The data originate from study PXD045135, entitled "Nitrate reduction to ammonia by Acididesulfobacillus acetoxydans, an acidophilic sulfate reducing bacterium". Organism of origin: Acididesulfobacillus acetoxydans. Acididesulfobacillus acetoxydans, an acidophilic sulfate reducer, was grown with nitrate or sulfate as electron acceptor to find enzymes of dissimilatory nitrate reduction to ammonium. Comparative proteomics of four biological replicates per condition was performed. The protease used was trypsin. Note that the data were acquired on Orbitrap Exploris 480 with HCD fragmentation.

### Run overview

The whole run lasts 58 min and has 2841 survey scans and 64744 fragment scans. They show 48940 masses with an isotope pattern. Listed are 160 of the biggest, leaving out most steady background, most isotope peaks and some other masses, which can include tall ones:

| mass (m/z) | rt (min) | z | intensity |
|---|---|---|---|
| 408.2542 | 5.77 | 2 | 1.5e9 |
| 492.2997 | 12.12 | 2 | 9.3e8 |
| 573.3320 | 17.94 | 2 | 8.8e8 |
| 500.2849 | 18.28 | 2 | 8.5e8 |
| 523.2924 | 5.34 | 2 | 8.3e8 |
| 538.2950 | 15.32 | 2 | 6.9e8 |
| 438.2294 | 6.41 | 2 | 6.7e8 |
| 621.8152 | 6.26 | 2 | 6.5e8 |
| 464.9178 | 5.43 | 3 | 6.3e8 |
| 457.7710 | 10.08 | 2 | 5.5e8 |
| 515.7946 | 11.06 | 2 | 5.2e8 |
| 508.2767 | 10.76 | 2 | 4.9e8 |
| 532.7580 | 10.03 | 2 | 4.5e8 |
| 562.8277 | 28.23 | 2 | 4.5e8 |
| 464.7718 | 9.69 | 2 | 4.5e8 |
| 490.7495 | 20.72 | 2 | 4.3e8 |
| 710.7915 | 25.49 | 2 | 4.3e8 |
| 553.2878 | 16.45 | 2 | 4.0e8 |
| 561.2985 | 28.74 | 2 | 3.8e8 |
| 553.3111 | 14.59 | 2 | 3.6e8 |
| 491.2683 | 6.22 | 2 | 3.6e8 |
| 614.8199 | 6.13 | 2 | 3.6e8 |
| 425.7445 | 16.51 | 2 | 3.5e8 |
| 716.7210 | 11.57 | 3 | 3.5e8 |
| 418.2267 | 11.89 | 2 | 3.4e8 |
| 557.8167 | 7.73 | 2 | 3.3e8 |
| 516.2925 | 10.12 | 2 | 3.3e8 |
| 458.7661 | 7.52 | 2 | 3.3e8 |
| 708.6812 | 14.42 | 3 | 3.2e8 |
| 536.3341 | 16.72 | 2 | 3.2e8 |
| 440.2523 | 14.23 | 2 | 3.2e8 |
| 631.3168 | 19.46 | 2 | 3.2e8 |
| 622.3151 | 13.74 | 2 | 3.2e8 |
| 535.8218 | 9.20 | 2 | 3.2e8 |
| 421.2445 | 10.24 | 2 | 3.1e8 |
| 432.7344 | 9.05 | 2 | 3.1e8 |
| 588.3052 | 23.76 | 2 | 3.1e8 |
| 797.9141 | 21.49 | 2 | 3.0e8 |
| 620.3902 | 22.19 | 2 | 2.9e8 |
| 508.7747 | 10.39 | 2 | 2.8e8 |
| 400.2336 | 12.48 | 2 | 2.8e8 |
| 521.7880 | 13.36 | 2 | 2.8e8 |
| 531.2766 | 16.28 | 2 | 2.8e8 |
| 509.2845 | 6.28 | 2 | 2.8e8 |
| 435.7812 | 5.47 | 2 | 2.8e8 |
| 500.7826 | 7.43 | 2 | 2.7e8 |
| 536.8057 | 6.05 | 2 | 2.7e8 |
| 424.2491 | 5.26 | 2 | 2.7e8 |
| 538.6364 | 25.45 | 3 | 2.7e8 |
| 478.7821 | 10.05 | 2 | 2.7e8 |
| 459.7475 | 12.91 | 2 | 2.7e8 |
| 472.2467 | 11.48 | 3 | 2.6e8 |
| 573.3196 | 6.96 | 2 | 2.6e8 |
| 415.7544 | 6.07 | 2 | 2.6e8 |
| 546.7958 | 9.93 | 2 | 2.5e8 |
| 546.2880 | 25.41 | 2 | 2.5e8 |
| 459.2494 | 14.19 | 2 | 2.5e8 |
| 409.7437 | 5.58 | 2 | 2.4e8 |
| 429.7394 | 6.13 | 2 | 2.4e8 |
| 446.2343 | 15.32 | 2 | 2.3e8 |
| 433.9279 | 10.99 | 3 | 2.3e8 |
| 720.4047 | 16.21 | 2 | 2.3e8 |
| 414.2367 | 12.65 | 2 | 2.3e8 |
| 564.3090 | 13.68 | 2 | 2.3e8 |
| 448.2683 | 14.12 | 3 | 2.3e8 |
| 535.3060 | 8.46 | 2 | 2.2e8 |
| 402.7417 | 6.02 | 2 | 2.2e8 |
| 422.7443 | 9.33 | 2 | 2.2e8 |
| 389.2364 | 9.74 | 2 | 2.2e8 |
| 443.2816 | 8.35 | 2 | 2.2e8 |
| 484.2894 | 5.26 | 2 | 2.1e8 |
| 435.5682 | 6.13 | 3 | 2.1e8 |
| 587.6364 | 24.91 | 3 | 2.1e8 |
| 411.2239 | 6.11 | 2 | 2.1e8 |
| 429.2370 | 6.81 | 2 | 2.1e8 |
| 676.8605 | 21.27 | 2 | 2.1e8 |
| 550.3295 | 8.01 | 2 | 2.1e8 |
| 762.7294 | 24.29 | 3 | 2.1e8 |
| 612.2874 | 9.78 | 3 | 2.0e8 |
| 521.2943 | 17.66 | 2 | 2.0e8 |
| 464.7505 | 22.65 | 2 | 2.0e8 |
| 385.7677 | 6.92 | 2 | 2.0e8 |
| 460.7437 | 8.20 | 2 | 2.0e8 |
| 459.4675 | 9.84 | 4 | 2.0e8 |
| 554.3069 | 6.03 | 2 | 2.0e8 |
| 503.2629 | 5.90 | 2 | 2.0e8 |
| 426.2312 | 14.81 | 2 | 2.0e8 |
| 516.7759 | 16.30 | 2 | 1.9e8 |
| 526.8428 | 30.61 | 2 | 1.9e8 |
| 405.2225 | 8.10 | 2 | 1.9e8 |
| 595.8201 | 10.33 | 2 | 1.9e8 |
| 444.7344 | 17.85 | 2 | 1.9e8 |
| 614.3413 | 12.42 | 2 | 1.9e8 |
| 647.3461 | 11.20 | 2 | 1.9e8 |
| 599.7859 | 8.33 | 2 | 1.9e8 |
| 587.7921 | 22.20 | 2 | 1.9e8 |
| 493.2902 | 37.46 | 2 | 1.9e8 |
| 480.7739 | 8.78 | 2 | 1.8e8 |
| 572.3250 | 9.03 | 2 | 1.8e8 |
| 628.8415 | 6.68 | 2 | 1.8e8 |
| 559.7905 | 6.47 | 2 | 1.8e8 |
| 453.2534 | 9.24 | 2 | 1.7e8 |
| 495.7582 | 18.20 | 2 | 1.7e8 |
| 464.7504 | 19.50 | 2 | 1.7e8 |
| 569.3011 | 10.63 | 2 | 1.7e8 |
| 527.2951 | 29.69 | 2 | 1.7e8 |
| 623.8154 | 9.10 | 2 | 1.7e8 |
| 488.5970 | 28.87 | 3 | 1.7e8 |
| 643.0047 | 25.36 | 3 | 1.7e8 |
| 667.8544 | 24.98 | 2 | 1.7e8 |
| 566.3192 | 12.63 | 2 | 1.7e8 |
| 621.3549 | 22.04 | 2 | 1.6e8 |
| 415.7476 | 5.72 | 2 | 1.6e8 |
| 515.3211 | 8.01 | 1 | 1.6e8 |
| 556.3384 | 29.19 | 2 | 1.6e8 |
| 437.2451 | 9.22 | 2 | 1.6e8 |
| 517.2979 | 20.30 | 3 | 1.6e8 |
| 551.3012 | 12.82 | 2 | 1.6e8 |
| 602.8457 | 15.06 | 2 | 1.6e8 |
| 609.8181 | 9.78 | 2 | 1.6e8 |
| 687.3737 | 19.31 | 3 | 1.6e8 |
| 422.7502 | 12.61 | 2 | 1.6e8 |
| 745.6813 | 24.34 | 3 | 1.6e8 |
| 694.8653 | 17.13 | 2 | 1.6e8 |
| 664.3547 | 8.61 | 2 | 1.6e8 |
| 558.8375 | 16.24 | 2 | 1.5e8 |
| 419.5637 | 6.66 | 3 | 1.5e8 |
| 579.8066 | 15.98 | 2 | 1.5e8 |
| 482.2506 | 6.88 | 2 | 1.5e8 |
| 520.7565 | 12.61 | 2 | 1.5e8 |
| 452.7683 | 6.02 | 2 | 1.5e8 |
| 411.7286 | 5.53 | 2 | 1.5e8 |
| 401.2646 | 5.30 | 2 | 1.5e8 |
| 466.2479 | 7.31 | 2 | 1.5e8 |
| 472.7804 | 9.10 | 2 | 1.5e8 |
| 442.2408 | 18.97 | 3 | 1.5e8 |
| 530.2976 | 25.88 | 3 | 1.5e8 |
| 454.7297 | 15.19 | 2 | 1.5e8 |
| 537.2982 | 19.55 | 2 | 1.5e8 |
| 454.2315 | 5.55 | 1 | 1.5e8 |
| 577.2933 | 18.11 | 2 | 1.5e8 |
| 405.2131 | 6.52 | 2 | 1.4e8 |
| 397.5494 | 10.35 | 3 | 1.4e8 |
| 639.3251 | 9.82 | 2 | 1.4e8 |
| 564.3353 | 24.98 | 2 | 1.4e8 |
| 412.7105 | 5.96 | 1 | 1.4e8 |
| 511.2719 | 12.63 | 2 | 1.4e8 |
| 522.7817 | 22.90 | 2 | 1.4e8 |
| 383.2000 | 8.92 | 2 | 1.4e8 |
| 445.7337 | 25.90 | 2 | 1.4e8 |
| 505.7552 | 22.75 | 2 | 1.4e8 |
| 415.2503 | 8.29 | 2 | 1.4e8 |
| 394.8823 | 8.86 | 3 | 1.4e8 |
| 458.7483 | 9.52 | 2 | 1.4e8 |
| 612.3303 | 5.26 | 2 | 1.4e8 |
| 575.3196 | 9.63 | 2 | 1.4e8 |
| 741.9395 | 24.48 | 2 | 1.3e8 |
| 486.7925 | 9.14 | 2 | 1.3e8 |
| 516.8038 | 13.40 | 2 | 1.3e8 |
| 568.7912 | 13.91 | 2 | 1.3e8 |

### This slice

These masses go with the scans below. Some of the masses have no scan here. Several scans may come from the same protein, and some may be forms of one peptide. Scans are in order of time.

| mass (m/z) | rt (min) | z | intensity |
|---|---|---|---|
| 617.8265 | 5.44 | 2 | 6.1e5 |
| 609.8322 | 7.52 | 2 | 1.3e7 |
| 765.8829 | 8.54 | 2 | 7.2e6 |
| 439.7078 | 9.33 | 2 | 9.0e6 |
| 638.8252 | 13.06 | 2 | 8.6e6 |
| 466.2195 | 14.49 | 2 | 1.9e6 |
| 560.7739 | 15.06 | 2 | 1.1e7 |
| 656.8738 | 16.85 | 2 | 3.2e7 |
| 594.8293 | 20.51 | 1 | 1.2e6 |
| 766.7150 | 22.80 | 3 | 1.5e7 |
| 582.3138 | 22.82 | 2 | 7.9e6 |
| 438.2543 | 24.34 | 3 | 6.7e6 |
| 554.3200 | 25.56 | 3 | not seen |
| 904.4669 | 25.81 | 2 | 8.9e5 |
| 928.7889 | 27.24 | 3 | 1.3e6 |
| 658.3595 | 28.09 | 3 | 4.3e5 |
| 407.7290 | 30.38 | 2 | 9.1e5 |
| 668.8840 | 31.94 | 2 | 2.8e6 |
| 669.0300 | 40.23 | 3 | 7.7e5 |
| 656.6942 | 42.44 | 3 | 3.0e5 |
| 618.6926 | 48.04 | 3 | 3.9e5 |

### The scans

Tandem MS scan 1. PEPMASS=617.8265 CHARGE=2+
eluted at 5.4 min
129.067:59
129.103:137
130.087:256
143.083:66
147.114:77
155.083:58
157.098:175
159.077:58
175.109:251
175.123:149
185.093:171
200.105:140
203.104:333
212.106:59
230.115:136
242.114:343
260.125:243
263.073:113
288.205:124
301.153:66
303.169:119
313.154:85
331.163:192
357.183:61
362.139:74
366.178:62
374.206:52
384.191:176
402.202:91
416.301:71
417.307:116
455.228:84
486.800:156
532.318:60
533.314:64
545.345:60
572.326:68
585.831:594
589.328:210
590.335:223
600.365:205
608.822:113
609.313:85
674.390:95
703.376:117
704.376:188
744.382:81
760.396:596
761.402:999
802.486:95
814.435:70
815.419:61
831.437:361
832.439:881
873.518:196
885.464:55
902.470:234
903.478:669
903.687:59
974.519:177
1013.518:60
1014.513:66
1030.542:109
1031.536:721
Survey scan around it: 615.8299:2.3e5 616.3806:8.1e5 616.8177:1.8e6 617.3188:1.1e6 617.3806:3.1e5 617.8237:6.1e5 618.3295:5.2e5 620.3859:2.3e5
Candidates, best first:
- M[+15.9949]DVAKEKELR (0.90)
From: NADH-quinone oxidoreductase subunit B (nuoB, A0A8S0VY75)
Ion assignments:
  175.123 y1
  288.205 y2
  545.345 y4
  674.390 y5
  802.486 y6
  873.518 y7
  486.800 y8^2+
  263.073 b2
  362.139 b3
  585.831 precursor-CH4SO^2+
  608.822 precursor-H2O^2+
  609.313 precursor-NH3^2+

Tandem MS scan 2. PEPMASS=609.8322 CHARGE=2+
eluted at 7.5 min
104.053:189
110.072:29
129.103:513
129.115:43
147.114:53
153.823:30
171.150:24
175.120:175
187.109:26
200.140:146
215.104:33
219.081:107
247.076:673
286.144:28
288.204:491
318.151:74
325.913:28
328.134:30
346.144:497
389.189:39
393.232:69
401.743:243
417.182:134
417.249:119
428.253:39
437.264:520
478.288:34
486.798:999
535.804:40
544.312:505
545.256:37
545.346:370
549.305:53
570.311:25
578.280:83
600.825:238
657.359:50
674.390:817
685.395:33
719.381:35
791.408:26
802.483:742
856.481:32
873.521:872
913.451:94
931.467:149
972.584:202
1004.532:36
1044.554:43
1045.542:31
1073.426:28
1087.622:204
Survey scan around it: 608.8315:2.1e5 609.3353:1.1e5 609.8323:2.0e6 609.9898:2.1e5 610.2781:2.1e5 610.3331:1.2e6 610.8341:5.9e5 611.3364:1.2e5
Against scan 1, the neutral mass is about 15.99 Da lighter. Shared peaks include that scan's y1, y2, y4, y5, y6, y7 and y8^2+. Shifted by that mass: scan 1's b3 to 346.144.
Candidates, best first:
- MDVAKEKELR (0.99)
From: NADH-quinone oxidoreductase subunit B (nuoB, A0A8S0VY75)
Ion assignments:
  175.120 y1
  288.204 y2
  417.249 y3
  545.346 y4
  674.390 y5
  802.483 y6
  401.743 y6^2+
  873.521 y7
  437.264 y7^2+
  972.584 y8
  486.798 y8^2+
  1087.622 y9
  544.312 y9^2+
  247.076 b2
  346.144 b3
  417.182 b4
  931.467 b8
  1044.554 b9
  657.359 y5-NH3
  393.232 y6-NH3^2+
  428.253 y7-H2O^2+
  478.288 y8-NH3^2+
  535.804 y9-NH3^2+
  328.134 b3-H2O
  913.451 b8-H2O
  219.081 a2
  318.151 a3
  389.189 a4
  600.825 precursor-H2O^2+
  187.109 DV-CO internal
  200.140 AK internal
  215.104 DV internal
  286.144 DVA internal
  104.053 Imm-M
  129.115 Imm-R

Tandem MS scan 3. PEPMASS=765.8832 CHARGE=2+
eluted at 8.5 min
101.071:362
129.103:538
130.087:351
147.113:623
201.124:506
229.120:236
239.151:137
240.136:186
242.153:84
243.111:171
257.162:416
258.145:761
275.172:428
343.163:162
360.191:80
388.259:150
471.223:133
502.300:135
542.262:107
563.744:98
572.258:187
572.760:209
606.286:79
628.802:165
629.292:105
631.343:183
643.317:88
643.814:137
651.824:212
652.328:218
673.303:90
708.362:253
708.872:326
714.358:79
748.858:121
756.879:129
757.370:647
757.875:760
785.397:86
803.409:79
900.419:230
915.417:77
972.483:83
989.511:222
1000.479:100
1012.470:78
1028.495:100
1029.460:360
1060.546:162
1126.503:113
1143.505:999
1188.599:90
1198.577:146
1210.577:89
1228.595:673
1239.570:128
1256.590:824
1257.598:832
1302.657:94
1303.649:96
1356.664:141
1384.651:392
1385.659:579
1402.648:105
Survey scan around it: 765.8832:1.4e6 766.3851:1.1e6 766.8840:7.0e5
Candidates, best first:
- DLNQASRDENIQK (0.99)
From: Lactate utilization protein B (DEACI_1100, A0A8S0XVQ3)
Ion assignments:
  147.113 y1
  275.172 y2
  388.259 y3
  502.300 y4
  631.343 y5
  989.511 y8
  1060.546 y9
  1188.599 y10
  1302.657 y11
  651.824 y11^2+
  708.362 y12^2+
  229.120 b2
  343.163 b3
  471.223 b4
  542.262 b5
  629.292 b6
  785.397 b7
  900.419 b8
  1029.460 b9
  1143.505 b10
  572.258 b10^2+
  1256.590 b11
  628.802 b11^2+
  1384.651 b12
  129.103 y1-H2O
  130.087 y1-NH3
  257.162 y2-H2O
  258.145 y2-NH3
  972.483 y8-NH3
  643.317 y11-NH3^2+
  563.744 b10-NH3^2+
  1239.570 b11-NH3
  201.124 a2
  1228.595 a11
  1356.664 a12
  756.879 precursor-H2O^2+
  757.370 precursor-NH3^2+
  242.153 IQ internal
  243.111 NQ internal
  101.071 Imm-Q
  572.760 b10^2+ M+1
  643.814 y11-NH3^2+ M+1
  652.328 y11^2+ M+1
  757.875 precursor-NH3^2+ M+1
  1257.598 b11 M+1
  1303.649 y11 M+1
  1385.659 b12 M+1

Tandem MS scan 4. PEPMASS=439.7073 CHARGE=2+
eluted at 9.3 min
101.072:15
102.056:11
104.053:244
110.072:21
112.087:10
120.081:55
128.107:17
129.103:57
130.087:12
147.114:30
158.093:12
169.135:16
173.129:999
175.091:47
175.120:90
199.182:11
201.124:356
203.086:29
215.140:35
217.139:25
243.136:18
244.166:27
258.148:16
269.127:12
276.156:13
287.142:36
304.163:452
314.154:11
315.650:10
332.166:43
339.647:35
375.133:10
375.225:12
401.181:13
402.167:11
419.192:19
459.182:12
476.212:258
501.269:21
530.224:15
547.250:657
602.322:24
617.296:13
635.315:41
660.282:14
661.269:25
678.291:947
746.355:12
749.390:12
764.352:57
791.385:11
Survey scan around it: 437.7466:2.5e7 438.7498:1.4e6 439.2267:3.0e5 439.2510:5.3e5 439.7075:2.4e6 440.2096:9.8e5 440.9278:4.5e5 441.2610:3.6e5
Candidates, best first:
- SLMAGDER (0.99)
From: Lactate utilization protein B (DEACI_1100, A0A8S0XVQ3)
Ion assignments:
  175.120 y1
  304.163 y2
  419.192 y3
  476.212 y4
  547.250 y5
  678.291 y6
  339.647 y6^2+
  201.124 b2
  332.166 b3
  158.093 y1-NH3
  401.181 y3-H2O
  402.167 y3-NH3
  459.182 y4-NH3
  530.224 y5-NH3
  660.282 y6-H2O
  661.269 y6-NH3
  314.154 b3-H2O
  173.129 a2
  175.091 MA-CO internal
  203.086 MA internal
  375.133 MAGD internal
  102.056 Imm-E
  104.053 Imm-M
  112.087 Imm-R-NH3

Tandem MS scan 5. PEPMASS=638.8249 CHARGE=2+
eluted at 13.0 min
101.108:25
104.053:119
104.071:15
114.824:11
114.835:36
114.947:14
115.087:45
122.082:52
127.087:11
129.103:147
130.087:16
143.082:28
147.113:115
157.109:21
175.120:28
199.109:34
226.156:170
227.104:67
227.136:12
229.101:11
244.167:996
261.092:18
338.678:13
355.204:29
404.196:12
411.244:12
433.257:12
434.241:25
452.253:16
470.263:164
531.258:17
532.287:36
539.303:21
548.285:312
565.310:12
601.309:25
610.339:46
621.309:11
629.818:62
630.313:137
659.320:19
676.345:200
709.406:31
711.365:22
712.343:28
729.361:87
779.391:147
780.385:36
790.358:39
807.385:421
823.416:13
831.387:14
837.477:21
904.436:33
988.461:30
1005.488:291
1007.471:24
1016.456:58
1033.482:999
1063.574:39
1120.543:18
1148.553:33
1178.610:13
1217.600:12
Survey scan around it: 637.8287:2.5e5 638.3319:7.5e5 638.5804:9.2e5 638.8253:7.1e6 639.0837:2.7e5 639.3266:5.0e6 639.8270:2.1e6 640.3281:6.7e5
Candidates, best first:
- RIYDQMPEPK (0.99)
From: NADH-quinone oxidoreductase subunit B (nuoB, A0A8S0VY75)
Ion assignments:
  147.113 y1
  244.167 y2
  470.263 y4
  601.309 y5
  729.361 y6
  1120.543 y9
  433.257 b3
  548.285 b4
  676.345 b5
  338.678 b5^2+
  807.385 b6
  404.196 b6^2+
  904.436 b7
  1033.482 b8
  129.103 y1-H2O
  130.087 y1-NH3
  226.156 y2-H2O
  452.253 y4-H2O
  712.343 y6-NH3
  531.258 b4-NH3
  659.320 b5-NH3
  790.358 b6-NH3
  1016.456 b8-NH3
  779.391 a6
  1005.488 a8
  629.818 precursor-H2O^2+
  630.313 precursor-NH3^2+
  199.109 PE-CO internal
  227.104 PE internal
  229.101 MP internal
  101.108 Imm-K
  104.053 Imm-M

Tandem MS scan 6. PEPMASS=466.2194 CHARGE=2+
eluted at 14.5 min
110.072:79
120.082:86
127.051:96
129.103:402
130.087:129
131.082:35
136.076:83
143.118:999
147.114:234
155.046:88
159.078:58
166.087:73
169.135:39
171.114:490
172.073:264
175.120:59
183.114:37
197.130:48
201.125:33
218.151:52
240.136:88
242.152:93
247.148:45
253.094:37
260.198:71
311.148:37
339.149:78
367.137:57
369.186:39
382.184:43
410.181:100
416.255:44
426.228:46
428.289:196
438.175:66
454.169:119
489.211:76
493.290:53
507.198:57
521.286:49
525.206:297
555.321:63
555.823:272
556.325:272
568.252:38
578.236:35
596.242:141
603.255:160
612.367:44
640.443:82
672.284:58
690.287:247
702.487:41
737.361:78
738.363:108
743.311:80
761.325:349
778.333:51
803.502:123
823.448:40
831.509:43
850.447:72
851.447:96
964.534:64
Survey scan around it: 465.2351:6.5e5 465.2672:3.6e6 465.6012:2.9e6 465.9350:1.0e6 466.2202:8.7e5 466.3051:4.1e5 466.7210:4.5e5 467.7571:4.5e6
Candidates, best first:
- GLASGGHDAF (0.99)
From: Stage 0 sporulation protein A homolog (DEACI_0415, A0A8S0W6N8)
Ion assignments:
  166.087 y1
  489.211 y4
  603.255 y6
  690.287 y7
  761.325 y8
  171.114 b2
  242.152 b3
  743.311 y8-H2O
  143.118 a2
  367.137 GGHD internal
  110.072 Imm-H
  120.082 Imm-F

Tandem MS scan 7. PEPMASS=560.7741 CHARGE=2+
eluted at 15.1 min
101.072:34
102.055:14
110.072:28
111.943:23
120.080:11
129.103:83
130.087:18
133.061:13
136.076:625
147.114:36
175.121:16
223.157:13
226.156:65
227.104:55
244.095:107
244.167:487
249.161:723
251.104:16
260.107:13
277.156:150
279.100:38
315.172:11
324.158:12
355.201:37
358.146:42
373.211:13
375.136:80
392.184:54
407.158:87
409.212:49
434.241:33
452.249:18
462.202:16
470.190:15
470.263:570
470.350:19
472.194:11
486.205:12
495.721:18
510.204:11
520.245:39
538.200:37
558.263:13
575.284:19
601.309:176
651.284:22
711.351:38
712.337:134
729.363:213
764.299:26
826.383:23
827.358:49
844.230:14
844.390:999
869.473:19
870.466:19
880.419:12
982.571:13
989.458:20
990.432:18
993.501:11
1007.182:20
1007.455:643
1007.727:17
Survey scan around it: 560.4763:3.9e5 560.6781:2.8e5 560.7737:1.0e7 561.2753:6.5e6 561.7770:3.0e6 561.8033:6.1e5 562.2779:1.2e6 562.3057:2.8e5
Relative to scan 5, this peptide measures about 156.10 Da lighter. Shared peaks include that scan's y1, y2, y4, y5 and y6. Shifted by that mass: that scan's b3 to 277.156 (b2 here), b4 to 392.184 (b3 here), b5 to 520.245 (b4 here), b6 to 651.284 (b5 here).
Candidates, best first:
- IYDQMPEPK (0.99)
From: NADH-quinone oxidoreductase subunit B (nuoB, A0A8S0VY75)
Ion assignments:
  147.114 y1
  244.167 y2
  373.211 y3
  470.263 y4
  601.309 y5
  729.363 y6
  844.390 y7
  1007.455 y8
  277.156 b2
  392.184 b3
  520.245 b4
  651.284 b5
  129.103 y1-H2O
  130.087 y1-NH3
  226.156 y2-H2O
  355.201 y3-H2O
  452.249 y4-H2O
  711.351 y6-H2O
  712.337 y6-NH3
  826.383 y7-H2O
  827.358 y7-NH3
  990.432 y8-NH3
  495.721 y8-NH3^2+
  249.161 a2
  227.104 PE internal
  244.095 DQ internal
  251.104 YD-CO internal
  260.107 QM internal
  279.100 YD internal
  324.158 PEP internal
  358.146 MPE internal
  375.136 DQM internal
  407.158 YDQ internal
  486.205 QMPE internal
  538.200 YDQM internal
  101.072 Imm-Q
  102.055 Imm-E
  136.076 Imm-Y

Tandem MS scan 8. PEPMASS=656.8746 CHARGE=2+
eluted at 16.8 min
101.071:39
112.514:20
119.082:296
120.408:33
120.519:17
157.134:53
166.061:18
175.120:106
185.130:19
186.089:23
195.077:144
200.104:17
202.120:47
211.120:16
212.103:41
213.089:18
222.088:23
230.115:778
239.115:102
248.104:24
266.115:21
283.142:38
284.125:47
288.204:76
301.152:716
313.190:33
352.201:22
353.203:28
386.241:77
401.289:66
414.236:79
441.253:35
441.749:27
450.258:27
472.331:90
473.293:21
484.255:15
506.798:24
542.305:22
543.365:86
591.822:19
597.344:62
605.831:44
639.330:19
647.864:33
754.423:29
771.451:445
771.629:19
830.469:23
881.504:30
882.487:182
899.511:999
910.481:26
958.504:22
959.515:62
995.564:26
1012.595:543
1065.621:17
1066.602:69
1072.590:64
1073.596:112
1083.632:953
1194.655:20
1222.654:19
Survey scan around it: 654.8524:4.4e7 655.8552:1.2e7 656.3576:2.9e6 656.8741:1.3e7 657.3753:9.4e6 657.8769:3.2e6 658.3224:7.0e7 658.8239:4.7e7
Candidates, best first:
- TQAIQNNAALLR (0.99)
From: Lactate utilization protein B (DEACI_1100, A0A8S0XVQ3)
Ion assignments:
  175.120 y1
  288.204 y2
  401.289 y3
  472.331 y4
  543.365 y5
  771.451 y7
  899.511 y8
  450.258 y8^2+
  1012.595 y9
  506.798 y9^2+
  1083.632 y10
  230.115 b2
  301.152 b3
  414.236 b4
  754.423 y7-NH3
  882.487 y8-NH3
  441.749 y8-NH3^2+
  995.564 y9-NH3
  1066.602 y10-NH3
  1194.655 y11-NH3
  212.103 b2-H2O
  213.089 b2-NH3
  283.142 b3-H2O
  284.125 b3-NH3
  202.120 a2
  386.241 a4
  647.864 precursor-H2O^2+
  157.134 AI-CO internal
  185.130 AI internal
  186.089 NA internal
  200.104 QA internal
  313.190 QAI internal
  101.071 Imm-Q

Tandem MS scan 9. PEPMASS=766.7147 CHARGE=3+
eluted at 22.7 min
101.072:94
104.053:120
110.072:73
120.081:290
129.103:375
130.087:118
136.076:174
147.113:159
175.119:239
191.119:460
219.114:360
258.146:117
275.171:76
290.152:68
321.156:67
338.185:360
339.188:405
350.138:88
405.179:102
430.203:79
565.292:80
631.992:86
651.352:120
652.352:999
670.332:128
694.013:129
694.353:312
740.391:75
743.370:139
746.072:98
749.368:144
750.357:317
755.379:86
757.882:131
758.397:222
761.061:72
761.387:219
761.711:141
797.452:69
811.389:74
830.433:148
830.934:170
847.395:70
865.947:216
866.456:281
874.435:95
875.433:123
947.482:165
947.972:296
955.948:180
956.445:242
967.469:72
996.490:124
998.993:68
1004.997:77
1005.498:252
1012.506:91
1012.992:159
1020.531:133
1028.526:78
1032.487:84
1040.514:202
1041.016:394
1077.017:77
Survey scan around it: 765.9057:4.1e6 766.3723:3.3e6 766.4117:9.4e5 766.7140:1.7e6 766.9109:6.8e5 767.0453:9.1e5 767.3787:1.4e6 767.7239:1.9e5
Candidates, best first:
- AFADYAKDLN[+0.9840]QASRDENIQK (0.35)
- AFADYAKDLNQASRDEN[+0.9840]IQK (0.30)
- AFADYAKDLNQ[+0.9840]ASRDENIQK (0.15)
The site of the modification is ambiguous.
From: Lactate utilization protein B (DEACI_1100, A0A8S0XVQ3), if the peptide is right
Ion assignments (best match):
  147.113 y1
  275.171 y2
  830.433 y14^2+
  865.947 y15^2+
  947.482 y16^2+
  1004.997 y17^2+
  670.332 y17^3+
  1040.514 y18^2+
  694.013 y18^3+
  219.114 b2
  290.152 b3
  405.179 b4
  955.948 b17^2+
  129.103 y1-H2O
  130.087 y1-NH3
  258.146 y2-NH3
  757.882 y13-NH3^2+
  996.490 y17-NH3^2+
  749.368 b7-H2O
  750.357 b7-NH3
  191.119 a2
  350.138 ADY internal
  101.072 Imm-Q
  120.081 Imm-F
  136.076 Imm-Y
  694.353 y18^3+ M+1
  830.934 y14^2+ M+1
  866.456 y15^2+ M+1
  956.445 b17^2+ M+1
  1041.016 y18^2+ M+1

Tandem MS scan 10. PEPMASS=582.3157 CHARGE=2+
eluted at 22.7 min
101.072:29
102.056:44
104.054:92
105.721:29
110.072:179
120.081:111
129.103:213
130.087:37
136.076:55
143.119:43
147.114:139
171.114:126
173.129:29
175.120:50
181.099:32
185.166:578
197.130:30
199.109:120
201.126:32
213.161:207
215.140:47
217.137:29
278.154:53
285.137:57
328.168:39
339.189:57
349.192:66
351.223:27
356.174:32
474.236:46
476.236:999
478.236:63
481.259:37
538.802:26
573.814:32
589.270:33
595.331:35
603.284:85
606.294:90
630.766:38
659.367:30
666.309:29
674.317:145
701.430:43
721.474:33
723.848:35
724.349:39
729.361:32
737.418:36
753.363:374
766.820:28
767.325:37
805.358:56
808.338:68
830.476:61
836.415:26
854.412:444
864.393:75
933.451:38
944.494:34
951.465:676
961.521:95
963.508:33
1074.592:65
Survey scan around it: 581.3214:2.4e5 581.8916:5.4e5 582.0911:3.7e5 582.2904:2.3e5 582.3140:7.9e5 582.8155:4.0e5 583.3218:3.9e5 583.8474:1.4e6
Candidates, best first:
- IVPTFQEAMK (0.99)
From: Lactate utilization protein B (DEACI_1100, A0A8S0XVQ3)
Ion assignments:
  147.114 y1
  278.154 y2
  349.192 y3
  478.236 y4
  606.294 y5
  753.363 y6
  854.412 y7
  951.465 y8
  476.236 y8^2+
  213.161 b2
  129.103 y1-H2O
  130.087 y1-NH3
  589.270 y5-NH3
  933.451 y8-H2O
  185.166 a2
  171.114 PT-CO internal
  181.099 PT-H2O internal
  197.130 VP internal
  199.109 PT internal
  474.236 PTFQ internal
  603.284 PTFQE internal
  674.317 PTFQEA internal
  101.072 Imm-Q
  102.056 Imm-E
  104.054 Imm-M
  120.081 Imm-F

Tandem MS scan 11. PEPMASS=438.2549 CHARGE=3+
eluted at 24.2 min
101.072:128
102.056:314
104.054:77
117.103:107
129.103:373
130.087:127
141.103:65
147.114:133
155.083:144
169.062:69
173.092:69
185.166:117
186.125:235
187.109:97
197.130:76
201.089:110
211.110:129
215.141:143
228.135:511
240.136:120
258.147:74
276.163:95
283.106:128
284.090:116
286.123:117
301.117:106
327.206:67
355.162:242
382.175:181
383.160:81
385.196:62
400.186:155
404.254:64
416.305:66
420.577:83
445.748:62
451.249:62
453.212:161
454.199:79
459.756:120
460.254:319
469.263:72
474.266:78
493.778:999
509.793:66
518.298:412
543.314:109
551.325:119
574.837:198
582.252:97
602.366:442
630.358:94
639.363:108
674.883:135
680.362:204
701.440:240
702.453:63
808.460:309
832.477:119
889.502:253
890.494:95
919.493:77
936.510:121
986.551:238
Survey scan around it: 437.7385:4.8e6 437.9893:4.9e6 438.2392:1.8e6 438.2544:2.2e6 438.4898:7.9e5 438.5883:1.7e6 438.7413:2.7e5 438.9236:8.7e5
Candidates, best first:
- INVPGMVGELRK (0.99)
From: Lactate utilization protein B (DEACI_1100, A0A8S0XVQ3)
Ion assignments:
  147.114 y1
  416.305 y3
  602.366 y5
  701.440 y6
  832.477 y7
  889.502 y8
  986.551 y9
  493.778 y9^2+
  543.314 y10^2+
  228.135 b2
  327.206 b3
  129.103 y1-H2O
  130.087 y1-NH3
  211.110 b2-NH3
  286.123 PGM internal
  385.196 VPGM internal
  102.056 Imm-E
  104.054 Imm-M
Likely co-fragmented peptide: QGDVAEIVQKEFKEK, charge 4, m/z 437.74; its peaks: b3 301.117, b4 400.186, y3 404.254, y4 551.325, y5 680.362, y6 808.460

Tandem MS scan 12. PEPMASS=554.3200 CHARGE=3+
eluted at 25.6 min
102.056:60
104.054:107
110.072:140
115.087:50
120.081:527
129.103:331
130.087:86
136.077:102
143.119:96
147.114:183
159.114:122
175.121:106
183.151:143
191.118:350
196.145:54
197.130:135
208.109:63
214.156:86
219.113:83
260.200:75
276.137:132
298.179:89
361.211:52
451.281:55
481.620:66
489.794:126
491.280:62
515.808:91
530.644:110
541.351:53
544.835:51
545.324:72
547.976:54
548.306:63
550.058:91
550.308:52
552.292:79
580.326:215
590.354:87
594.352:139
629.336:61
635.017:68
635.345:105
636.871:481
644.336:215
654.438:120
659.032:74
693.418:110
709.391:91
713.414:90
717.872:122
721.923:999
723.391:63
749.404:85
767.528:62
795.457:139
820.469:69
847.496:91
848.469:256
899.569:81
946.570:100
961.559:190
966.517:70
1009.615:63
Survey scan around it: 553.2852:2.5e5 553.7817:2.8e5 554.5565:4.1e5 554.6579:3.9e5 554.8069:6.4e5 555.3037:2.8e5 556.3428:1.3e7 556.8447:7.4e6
Candidates, best first:
- AFGLLEEKLETVRR (0.99)
From: Stage 0 sporulation protein A homolog (DEACI_0415, A0A8S0W6N8)
Ion assignments:
  175.121 y1
  451.281 y7^2+
  515.808 y8^2+
  580.326 y9^2+
  636.871 y10^2+
  693.418 y11^2+
  721.923 y12^2+
  481.620 y12^3+
  795.457 y13^2+
  530.644 y13^3+
  219.113 b2
  276.137 b3
  713.414 y12-NH3^2+
  191.118 a2
  548.306 precursor-H2O^3+
  102.056 Imm-E
  120.081 Imm-F

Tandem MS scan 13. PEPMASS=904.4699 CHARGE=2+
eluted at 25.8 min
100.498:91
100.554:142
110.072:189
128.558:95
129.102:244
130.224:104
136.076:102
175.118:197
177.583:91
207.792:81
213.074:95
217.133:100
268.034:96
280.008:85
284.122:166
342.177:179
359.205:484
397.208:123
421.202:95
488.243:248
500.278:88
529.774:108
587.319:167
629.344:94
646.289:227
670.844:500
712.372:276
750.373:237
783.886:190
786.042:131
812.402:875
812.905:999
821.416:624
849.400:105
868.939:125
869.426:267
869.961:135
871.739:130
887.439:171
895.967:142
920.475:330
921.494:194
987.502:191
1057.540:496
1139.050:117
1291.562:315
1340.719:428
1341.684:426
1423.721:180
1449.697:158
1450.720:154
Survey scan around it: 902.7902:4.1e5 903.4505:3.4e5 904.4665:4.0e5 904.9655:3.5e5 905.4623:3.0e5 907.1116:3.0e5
Candidates, best first:
- ALGPEPWHVAYVEPSR (0.99)
From: Glycine--tRNA ligase alpha subunit (glyQ, A0A8S0WRR2)
Ion assignments:
  175.118 y1
  359.205 y3
  488.243 y4
  587.319 y5
  750.373 y6
  821.416 y7
  920.475 y8
  1057.540 y9
  670.844 y11^2+
  783.886 y13^2+
  812.402 y14^2+
  868.939 y15^2+
  987.502 b9
  529.774 b10^2+
  1449.697 b13
  342.177 y3-NH3
  284.122 GPE internal
  397.208 LGPE internal
  110.072 Imm-H
  136.076 Imm-Y
  812.905 y14^2+ M+1

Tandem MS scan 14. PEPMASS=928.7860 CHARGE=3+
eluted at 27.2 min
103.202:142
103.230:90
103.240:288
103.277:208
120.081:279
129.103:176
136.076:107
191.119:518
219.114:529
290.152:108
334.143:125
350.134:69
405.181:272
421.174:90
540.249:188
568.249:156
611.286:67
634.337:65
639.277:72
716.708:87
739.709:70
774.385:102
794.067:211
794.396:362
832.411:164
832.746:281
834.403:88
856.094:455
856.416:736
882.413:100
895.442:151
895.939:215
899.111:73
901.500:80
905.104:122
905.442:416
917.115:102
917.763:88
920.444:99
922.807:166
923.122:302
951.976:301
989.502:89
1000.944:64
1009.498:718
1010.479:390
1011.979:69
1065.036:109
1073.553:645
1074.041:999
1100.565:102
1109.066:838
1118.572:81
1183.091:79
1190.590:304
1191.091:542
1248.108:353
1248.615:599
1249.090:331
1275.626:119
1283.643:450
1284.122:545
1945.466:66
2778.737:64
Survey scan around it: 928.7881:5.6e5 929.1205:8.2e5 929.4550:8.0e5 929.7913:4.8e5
Candidates, best first:
- AFADYAKDLNQASRDENIQK[+42.0106]AMSR (0.99)
From: Lactate utilization protein B (DEACI_1100, A0A8S0XVQ3)
Ion assignments:
  634.337 y5
  989.502 y8
  1118.572 y9
  774.385 y13^2+
  895.442 y15^2+
  951.976 y16^2+
  1009.498 y17^2+
  1073.553 y18^2+
  1109.066 y19^2+
  1190.590 y20^2+
  1248.108 y21^2+
  832.411 y21^3+
  1283.643 y22^2+
  856.094 y22^3+
  219.114 b2
  290.152 b3
  405.181 b4
  568.249 b5
  639.277 b6
  882.413 b8
  1011.979 b18^2+
  1100.565 y9-H2O
  1065.036 y18-NH3^2+
  191.119 a2
  540.249 a5
  611.286 a6
  923.122 precursor-NH3^3+
  334.143 FAD internal
  421.174 ADYA internal
  120.081 Imm-F
  136.076 Imm-Y
  832.746 y21^3+ M+1
  895.939 y15^2+ M+1
  1191.091 y20^2+ M+1
  1248.615 y21^2+ M+1

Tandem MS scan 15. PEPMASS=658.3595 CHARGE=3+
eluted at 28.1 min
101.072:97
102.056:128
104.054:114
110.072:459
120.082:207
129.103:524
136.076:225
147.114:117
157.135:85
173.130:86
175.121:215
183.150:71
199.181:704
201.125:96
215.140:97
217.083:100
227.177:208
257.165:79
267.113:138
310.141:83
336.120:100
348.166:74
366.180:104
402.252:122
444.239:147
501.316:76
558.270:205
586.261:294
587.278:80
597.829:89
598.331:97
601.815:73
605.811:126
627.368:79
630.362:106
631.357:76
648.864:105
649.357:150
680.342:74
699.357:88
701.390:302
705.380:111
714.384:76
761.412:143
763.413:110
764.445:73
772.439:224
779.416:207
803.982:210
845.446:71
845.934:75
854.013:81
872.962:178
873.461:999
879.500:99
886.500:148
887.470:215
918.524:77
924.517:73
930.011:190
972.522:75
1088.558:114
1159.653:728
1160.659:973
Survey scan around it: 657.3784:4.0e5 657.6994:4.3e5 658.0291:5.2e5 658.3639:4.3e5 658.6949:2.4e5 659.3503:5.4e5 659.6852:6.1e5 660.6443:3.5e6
Candidates, best first:
- FFQKEVPPDIAAEVGAVR (0.99)
From: Lactate utilization protein B (DEACI_1100, A0A8S0XVQ3)
Ion assignments:
  175.121 y1
  402.252 y4
  501.316 y5
  630.362 y6
  701.390 y7
  772.439 y8
  597.829 y12^2+
  680.342 b5
  779.416 b6
  1088.558 b9
  257.165 y2-NH3
  761.412 b6-H2O
  101.072 Imm-Q
  102.056 Imm-E
  120.082 Imm-F
  598.331 y12^2+ M+1

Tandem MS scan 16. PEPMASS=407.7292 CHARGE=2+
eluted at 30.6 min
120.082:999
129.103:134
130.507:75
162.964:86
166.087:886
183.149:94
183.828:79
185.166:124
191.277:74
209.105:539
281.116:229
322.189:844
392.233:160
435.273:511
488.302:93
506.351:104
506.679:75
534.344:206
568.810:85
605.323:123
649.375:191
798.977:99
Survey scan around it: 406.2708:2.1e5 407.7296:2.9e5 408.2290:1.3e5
Candidates, best first:
- AHLLVDF (0.99)
From: Ribosome maturation factor RimP (rimP, A0A8S0WHA6)
Ion assignments:
  166.087 y1
  281.116 y2
  209.105 b2
  322.189 b3
  435.273 b4
  534.344 b5
  649.375 b6
  506.351 a5
  120.082 Imm-F

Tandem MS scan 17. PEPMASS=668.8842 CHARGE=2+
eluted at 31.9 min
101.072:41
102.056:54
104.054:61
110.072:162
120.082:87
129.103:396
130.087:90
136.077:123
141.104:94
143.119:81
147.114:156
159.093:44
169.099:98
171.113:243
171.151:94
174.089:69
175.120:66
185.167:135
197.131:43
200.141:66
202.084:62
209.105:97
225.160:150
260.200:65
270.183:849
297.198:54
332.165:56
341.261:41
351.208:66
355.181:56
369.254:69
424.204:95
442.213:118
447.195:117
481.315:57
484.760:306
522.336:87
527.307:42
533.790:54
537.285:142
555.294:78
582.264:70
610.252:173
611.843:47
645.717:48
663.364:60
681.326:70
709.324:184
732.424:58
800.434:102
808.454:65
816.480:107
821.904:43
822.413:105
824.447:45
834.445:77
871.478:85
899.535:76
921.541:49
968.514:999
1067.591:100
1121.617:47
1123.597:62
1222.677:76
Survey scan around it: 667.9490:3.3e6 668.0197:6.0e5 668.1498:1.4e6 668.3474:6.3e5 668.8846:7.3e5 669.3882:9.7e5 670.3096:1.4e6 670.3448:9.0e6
Candidates, best first:
- GLVVPAYDYVLK (0.99)
From: Glycine--tRNA ligase alpha subunit (glyQ, A0A8S0WRR2)
Ion assignments:
  147.114 y1
  260.200 y2
  522.336 y4
  800.434 y6
  871.478 y7
  968.514 y8
  484.760 y8^2+
  1067.591 y9
  171.113 b2
  270.183 b3
  369.254 b4
  129.103 y1-H2O
  130.087 y1-NH3
  341.261 y3-H2O
  143.119 a2
  141.104 PA-CO internal
  169.099 PA internal
  197.131 VP internal
  332.165 PAY internal
  447.195 PAYD internal
  709.324 PAYDYV internal
  136.077 Imm-Y

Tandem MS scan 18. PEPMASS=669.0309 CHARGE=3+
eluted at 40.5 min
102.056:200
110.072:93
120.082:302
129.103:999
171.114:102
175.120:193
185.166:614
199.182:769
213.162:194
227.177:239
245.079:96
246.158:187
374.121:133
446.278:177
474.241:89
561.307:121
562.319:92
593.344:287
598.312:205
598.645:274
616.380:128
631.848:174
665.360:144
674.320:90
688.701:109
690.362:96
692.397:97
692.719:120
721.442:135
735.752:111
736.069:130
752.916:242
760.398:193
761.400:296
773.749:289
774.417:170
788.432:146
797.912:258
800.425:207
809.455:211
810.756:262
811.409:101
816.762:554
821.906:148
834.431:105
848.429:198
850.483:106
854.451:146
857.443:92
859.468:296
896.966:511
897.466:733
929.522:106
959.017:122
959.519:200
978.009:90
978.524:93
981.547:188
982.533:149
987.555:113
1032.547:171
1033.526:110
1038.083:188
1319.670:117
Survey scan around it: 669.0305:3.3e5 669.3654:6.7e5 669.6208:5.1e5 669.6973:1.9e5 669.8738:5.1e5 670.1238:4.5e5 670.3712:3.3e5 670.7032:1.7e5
Candidates, best first:
- IVPTFQEAMKVAEVTWR (0.99)
From: Lactate utilization protein B (DEACI_1100, A0A8S0XVQ3)
Ion assignments:
  175.120 y1
  690.362 y5
  761.400 y6
  797.912 y13^2+
  848.429 y14^2+
  896.966 y15^2+
  598.312 y15^3+
  213.162 b2
  185.166 a2
  474.241 PTFQ internal
  674.320 PTFQEA internal
  102.056 Imm-E
  120.082 Imm-F
  598.645 y15^3+ M+1
  897.466 y15^2+ M+1

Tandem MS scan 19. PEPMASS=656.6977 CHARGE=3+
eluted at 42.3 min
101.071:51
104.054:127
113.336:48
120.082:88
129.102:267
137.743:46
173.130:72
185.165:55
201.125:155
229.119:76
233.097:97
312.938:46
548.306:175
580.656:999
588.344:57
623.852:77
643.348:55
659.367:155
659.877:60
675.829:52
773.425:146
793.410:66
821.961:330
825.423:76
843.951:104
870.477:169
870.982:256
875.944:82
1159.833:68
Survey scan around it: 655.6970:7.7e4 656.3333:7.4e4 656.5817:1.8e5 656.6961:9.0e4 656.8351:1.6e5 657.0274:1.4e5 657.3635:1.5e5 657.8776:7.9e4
Candidates, best first:
- EVPPDIAAEVGAVREFLR (0.90)
From: Lactate utilization protein B (DEACI_1100, A0A8S0XVQ3)
Ion assignments:
  623.852 y11^2+
  659.367 y12^2+
  773.425 y14^2+
  821.961 y15^2+
  548.306 y15^3+
  870.477 y16^2+
  580.656 y16^3+
  229.119 b2
  793.410 b8
  201.125 a2
  120.082 Imm-F
  870.982 y16^2+ M+1

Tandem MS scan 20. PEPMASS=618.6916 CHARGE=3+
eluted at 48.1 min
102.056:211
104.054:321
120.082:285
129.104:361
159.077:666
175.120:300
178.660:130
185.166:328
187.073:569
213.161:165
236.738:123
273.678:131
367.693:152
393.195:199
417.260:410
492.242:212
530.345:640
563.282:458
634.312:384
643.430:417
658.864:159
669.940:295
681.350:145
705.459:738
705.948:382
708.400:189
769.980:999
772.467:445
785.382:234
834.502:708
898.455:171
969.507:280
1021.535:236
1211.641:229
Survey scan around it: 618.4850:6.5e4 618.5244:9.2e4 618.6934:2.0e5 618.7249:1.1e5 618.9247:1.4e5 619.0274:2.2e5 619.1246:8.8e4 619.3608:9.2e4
Candidates, best first:
- DAEEALRLALEIIGRGK (0.99)
From: Lactate utilization protein B (DEACI_1100, A0A8S0XVQ3)
Ion assignments:
  417.260 y4
  530.345 y5
  643.430 y6
  772.467 y7
  669.940 y12^2+
  705.459 y13^2+
  769.980 y14^2+
  834.502 y15^2+
  187.073 b2
  785.382 b7
  393.195 b7^2+
  898.455 b8
  969.507 b9
  1211.641 b11
  129.104 y1-H2O
  159.077 a2
  102.056 Imm-E

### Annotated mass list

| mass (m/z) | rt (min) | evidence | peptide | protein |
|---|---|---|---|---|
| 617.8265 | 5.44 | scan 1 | M[+15.9949]DVAKEKELR | nuoB |
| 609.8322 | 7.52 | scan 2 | MDVAKEKELR | nuoB |
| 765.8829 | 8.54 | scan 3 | DLNQASRDENIQK | Lactate utilization protein B (A0A8S0XVQ3) |
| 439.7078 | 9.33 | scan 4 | SLMAGDER | Lactate utilization protein B (A0A8S0XVQ3) |
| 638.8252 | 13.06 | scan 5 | RIYDQMPEPK | nuoB |
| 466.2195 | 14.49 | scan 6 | GLASGGHDAF | Stage 0 sporulation protein A homolog (A0A8S0W6N8) |
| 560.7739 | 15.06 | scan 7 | IYDQMPEPK | nuoB |
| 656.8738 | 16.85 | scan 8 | TQAIQNNAALLR | Lactate utilization protein B (A0A8S0XVQ3) |
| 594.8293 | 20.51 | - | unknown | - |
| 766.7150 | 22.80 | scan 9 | AFADYAKDLN[+0.9840]QASRDENIQK (only a guess) | Lactate utilization protein B (A0A8S0XVQ3), if the peptide is right |
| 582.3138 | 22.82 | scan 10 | IVPTFQEAMK | Lactate utilization protein B (A0A8S0XVQ3) |
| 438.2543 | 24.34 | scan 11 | INVPGMVGELRK | Lactate utilization protein B (A0A8S0XVQ3) |
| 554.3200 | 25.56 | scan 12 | AFGLLEEKLETVRR | Stage 0 sporulation protein A homolog (A0A8S0W6N8) |
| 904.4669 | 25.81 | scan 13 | ALGPEPWHVAYVEPSR | glyQ |
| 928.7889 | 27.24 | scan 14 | AFADYAKDLNQASRDENIQK[+42.0106]AMSR | Lactate utilization protein B (A0A8S0XVQ3) |
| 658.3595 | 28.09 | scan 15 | FFQKEVPPDIAAEVGAVR | Lactate utilization protein B (A0A8S0XVQ3) |
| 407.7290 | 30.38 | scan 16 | AHLLVDF | rimP |
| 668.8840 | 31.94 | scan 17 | GLVVPAYDYVLK | glyQ |
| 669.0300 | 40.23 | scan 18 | IVPTFQEAMKVAEVTWR | Lactate utilization protein B (A0A8S0XVQ3) |
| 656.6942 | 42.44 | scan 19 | EVPPDIAAEVGAVREFLR | Lactate utilization protein B (A0A8S0XVQ3) |
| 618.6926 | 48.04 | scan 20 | DAEEALRLALEIIGRGK | Lactate utilization protein B (A0A8S0XVQ3) |

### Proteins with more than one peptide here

- Scans 1, 2, 5 and 7: 3 peptides of NADH-quinone oxidoreductase subunit B (nuoB, A0A8S0VY75). These scans cover residues 1-10 and 95-104 of its 173 residues.
- Scans 3, 4, 8, 10, 11, 14, 15, 18, 19 and 20: 10 peptides of Lactate utilization protein B (DEACI_1100, A0A8S0XVQ3). These scans cover residues 8-31, 62-73, 91-107, 172-193, 244-260, 306-313 and 384-395 of its 424 residues. Scan 9 may belong here too.
- Scans 6 and 12: 2 peptides of Stage 0 sporulation protein A homolog (DEACI_0415, A0A8S0W6N8). These scans cover residues 143-156 and 552-561 of its 561 residues.
- Scans 13 and 17: 2 peptides of Glycine--tRNA ligase alpha subunit (glyQ, A0A8S0WRR2). These scans cover residues 87-102 and 272-283 of its 343 residues.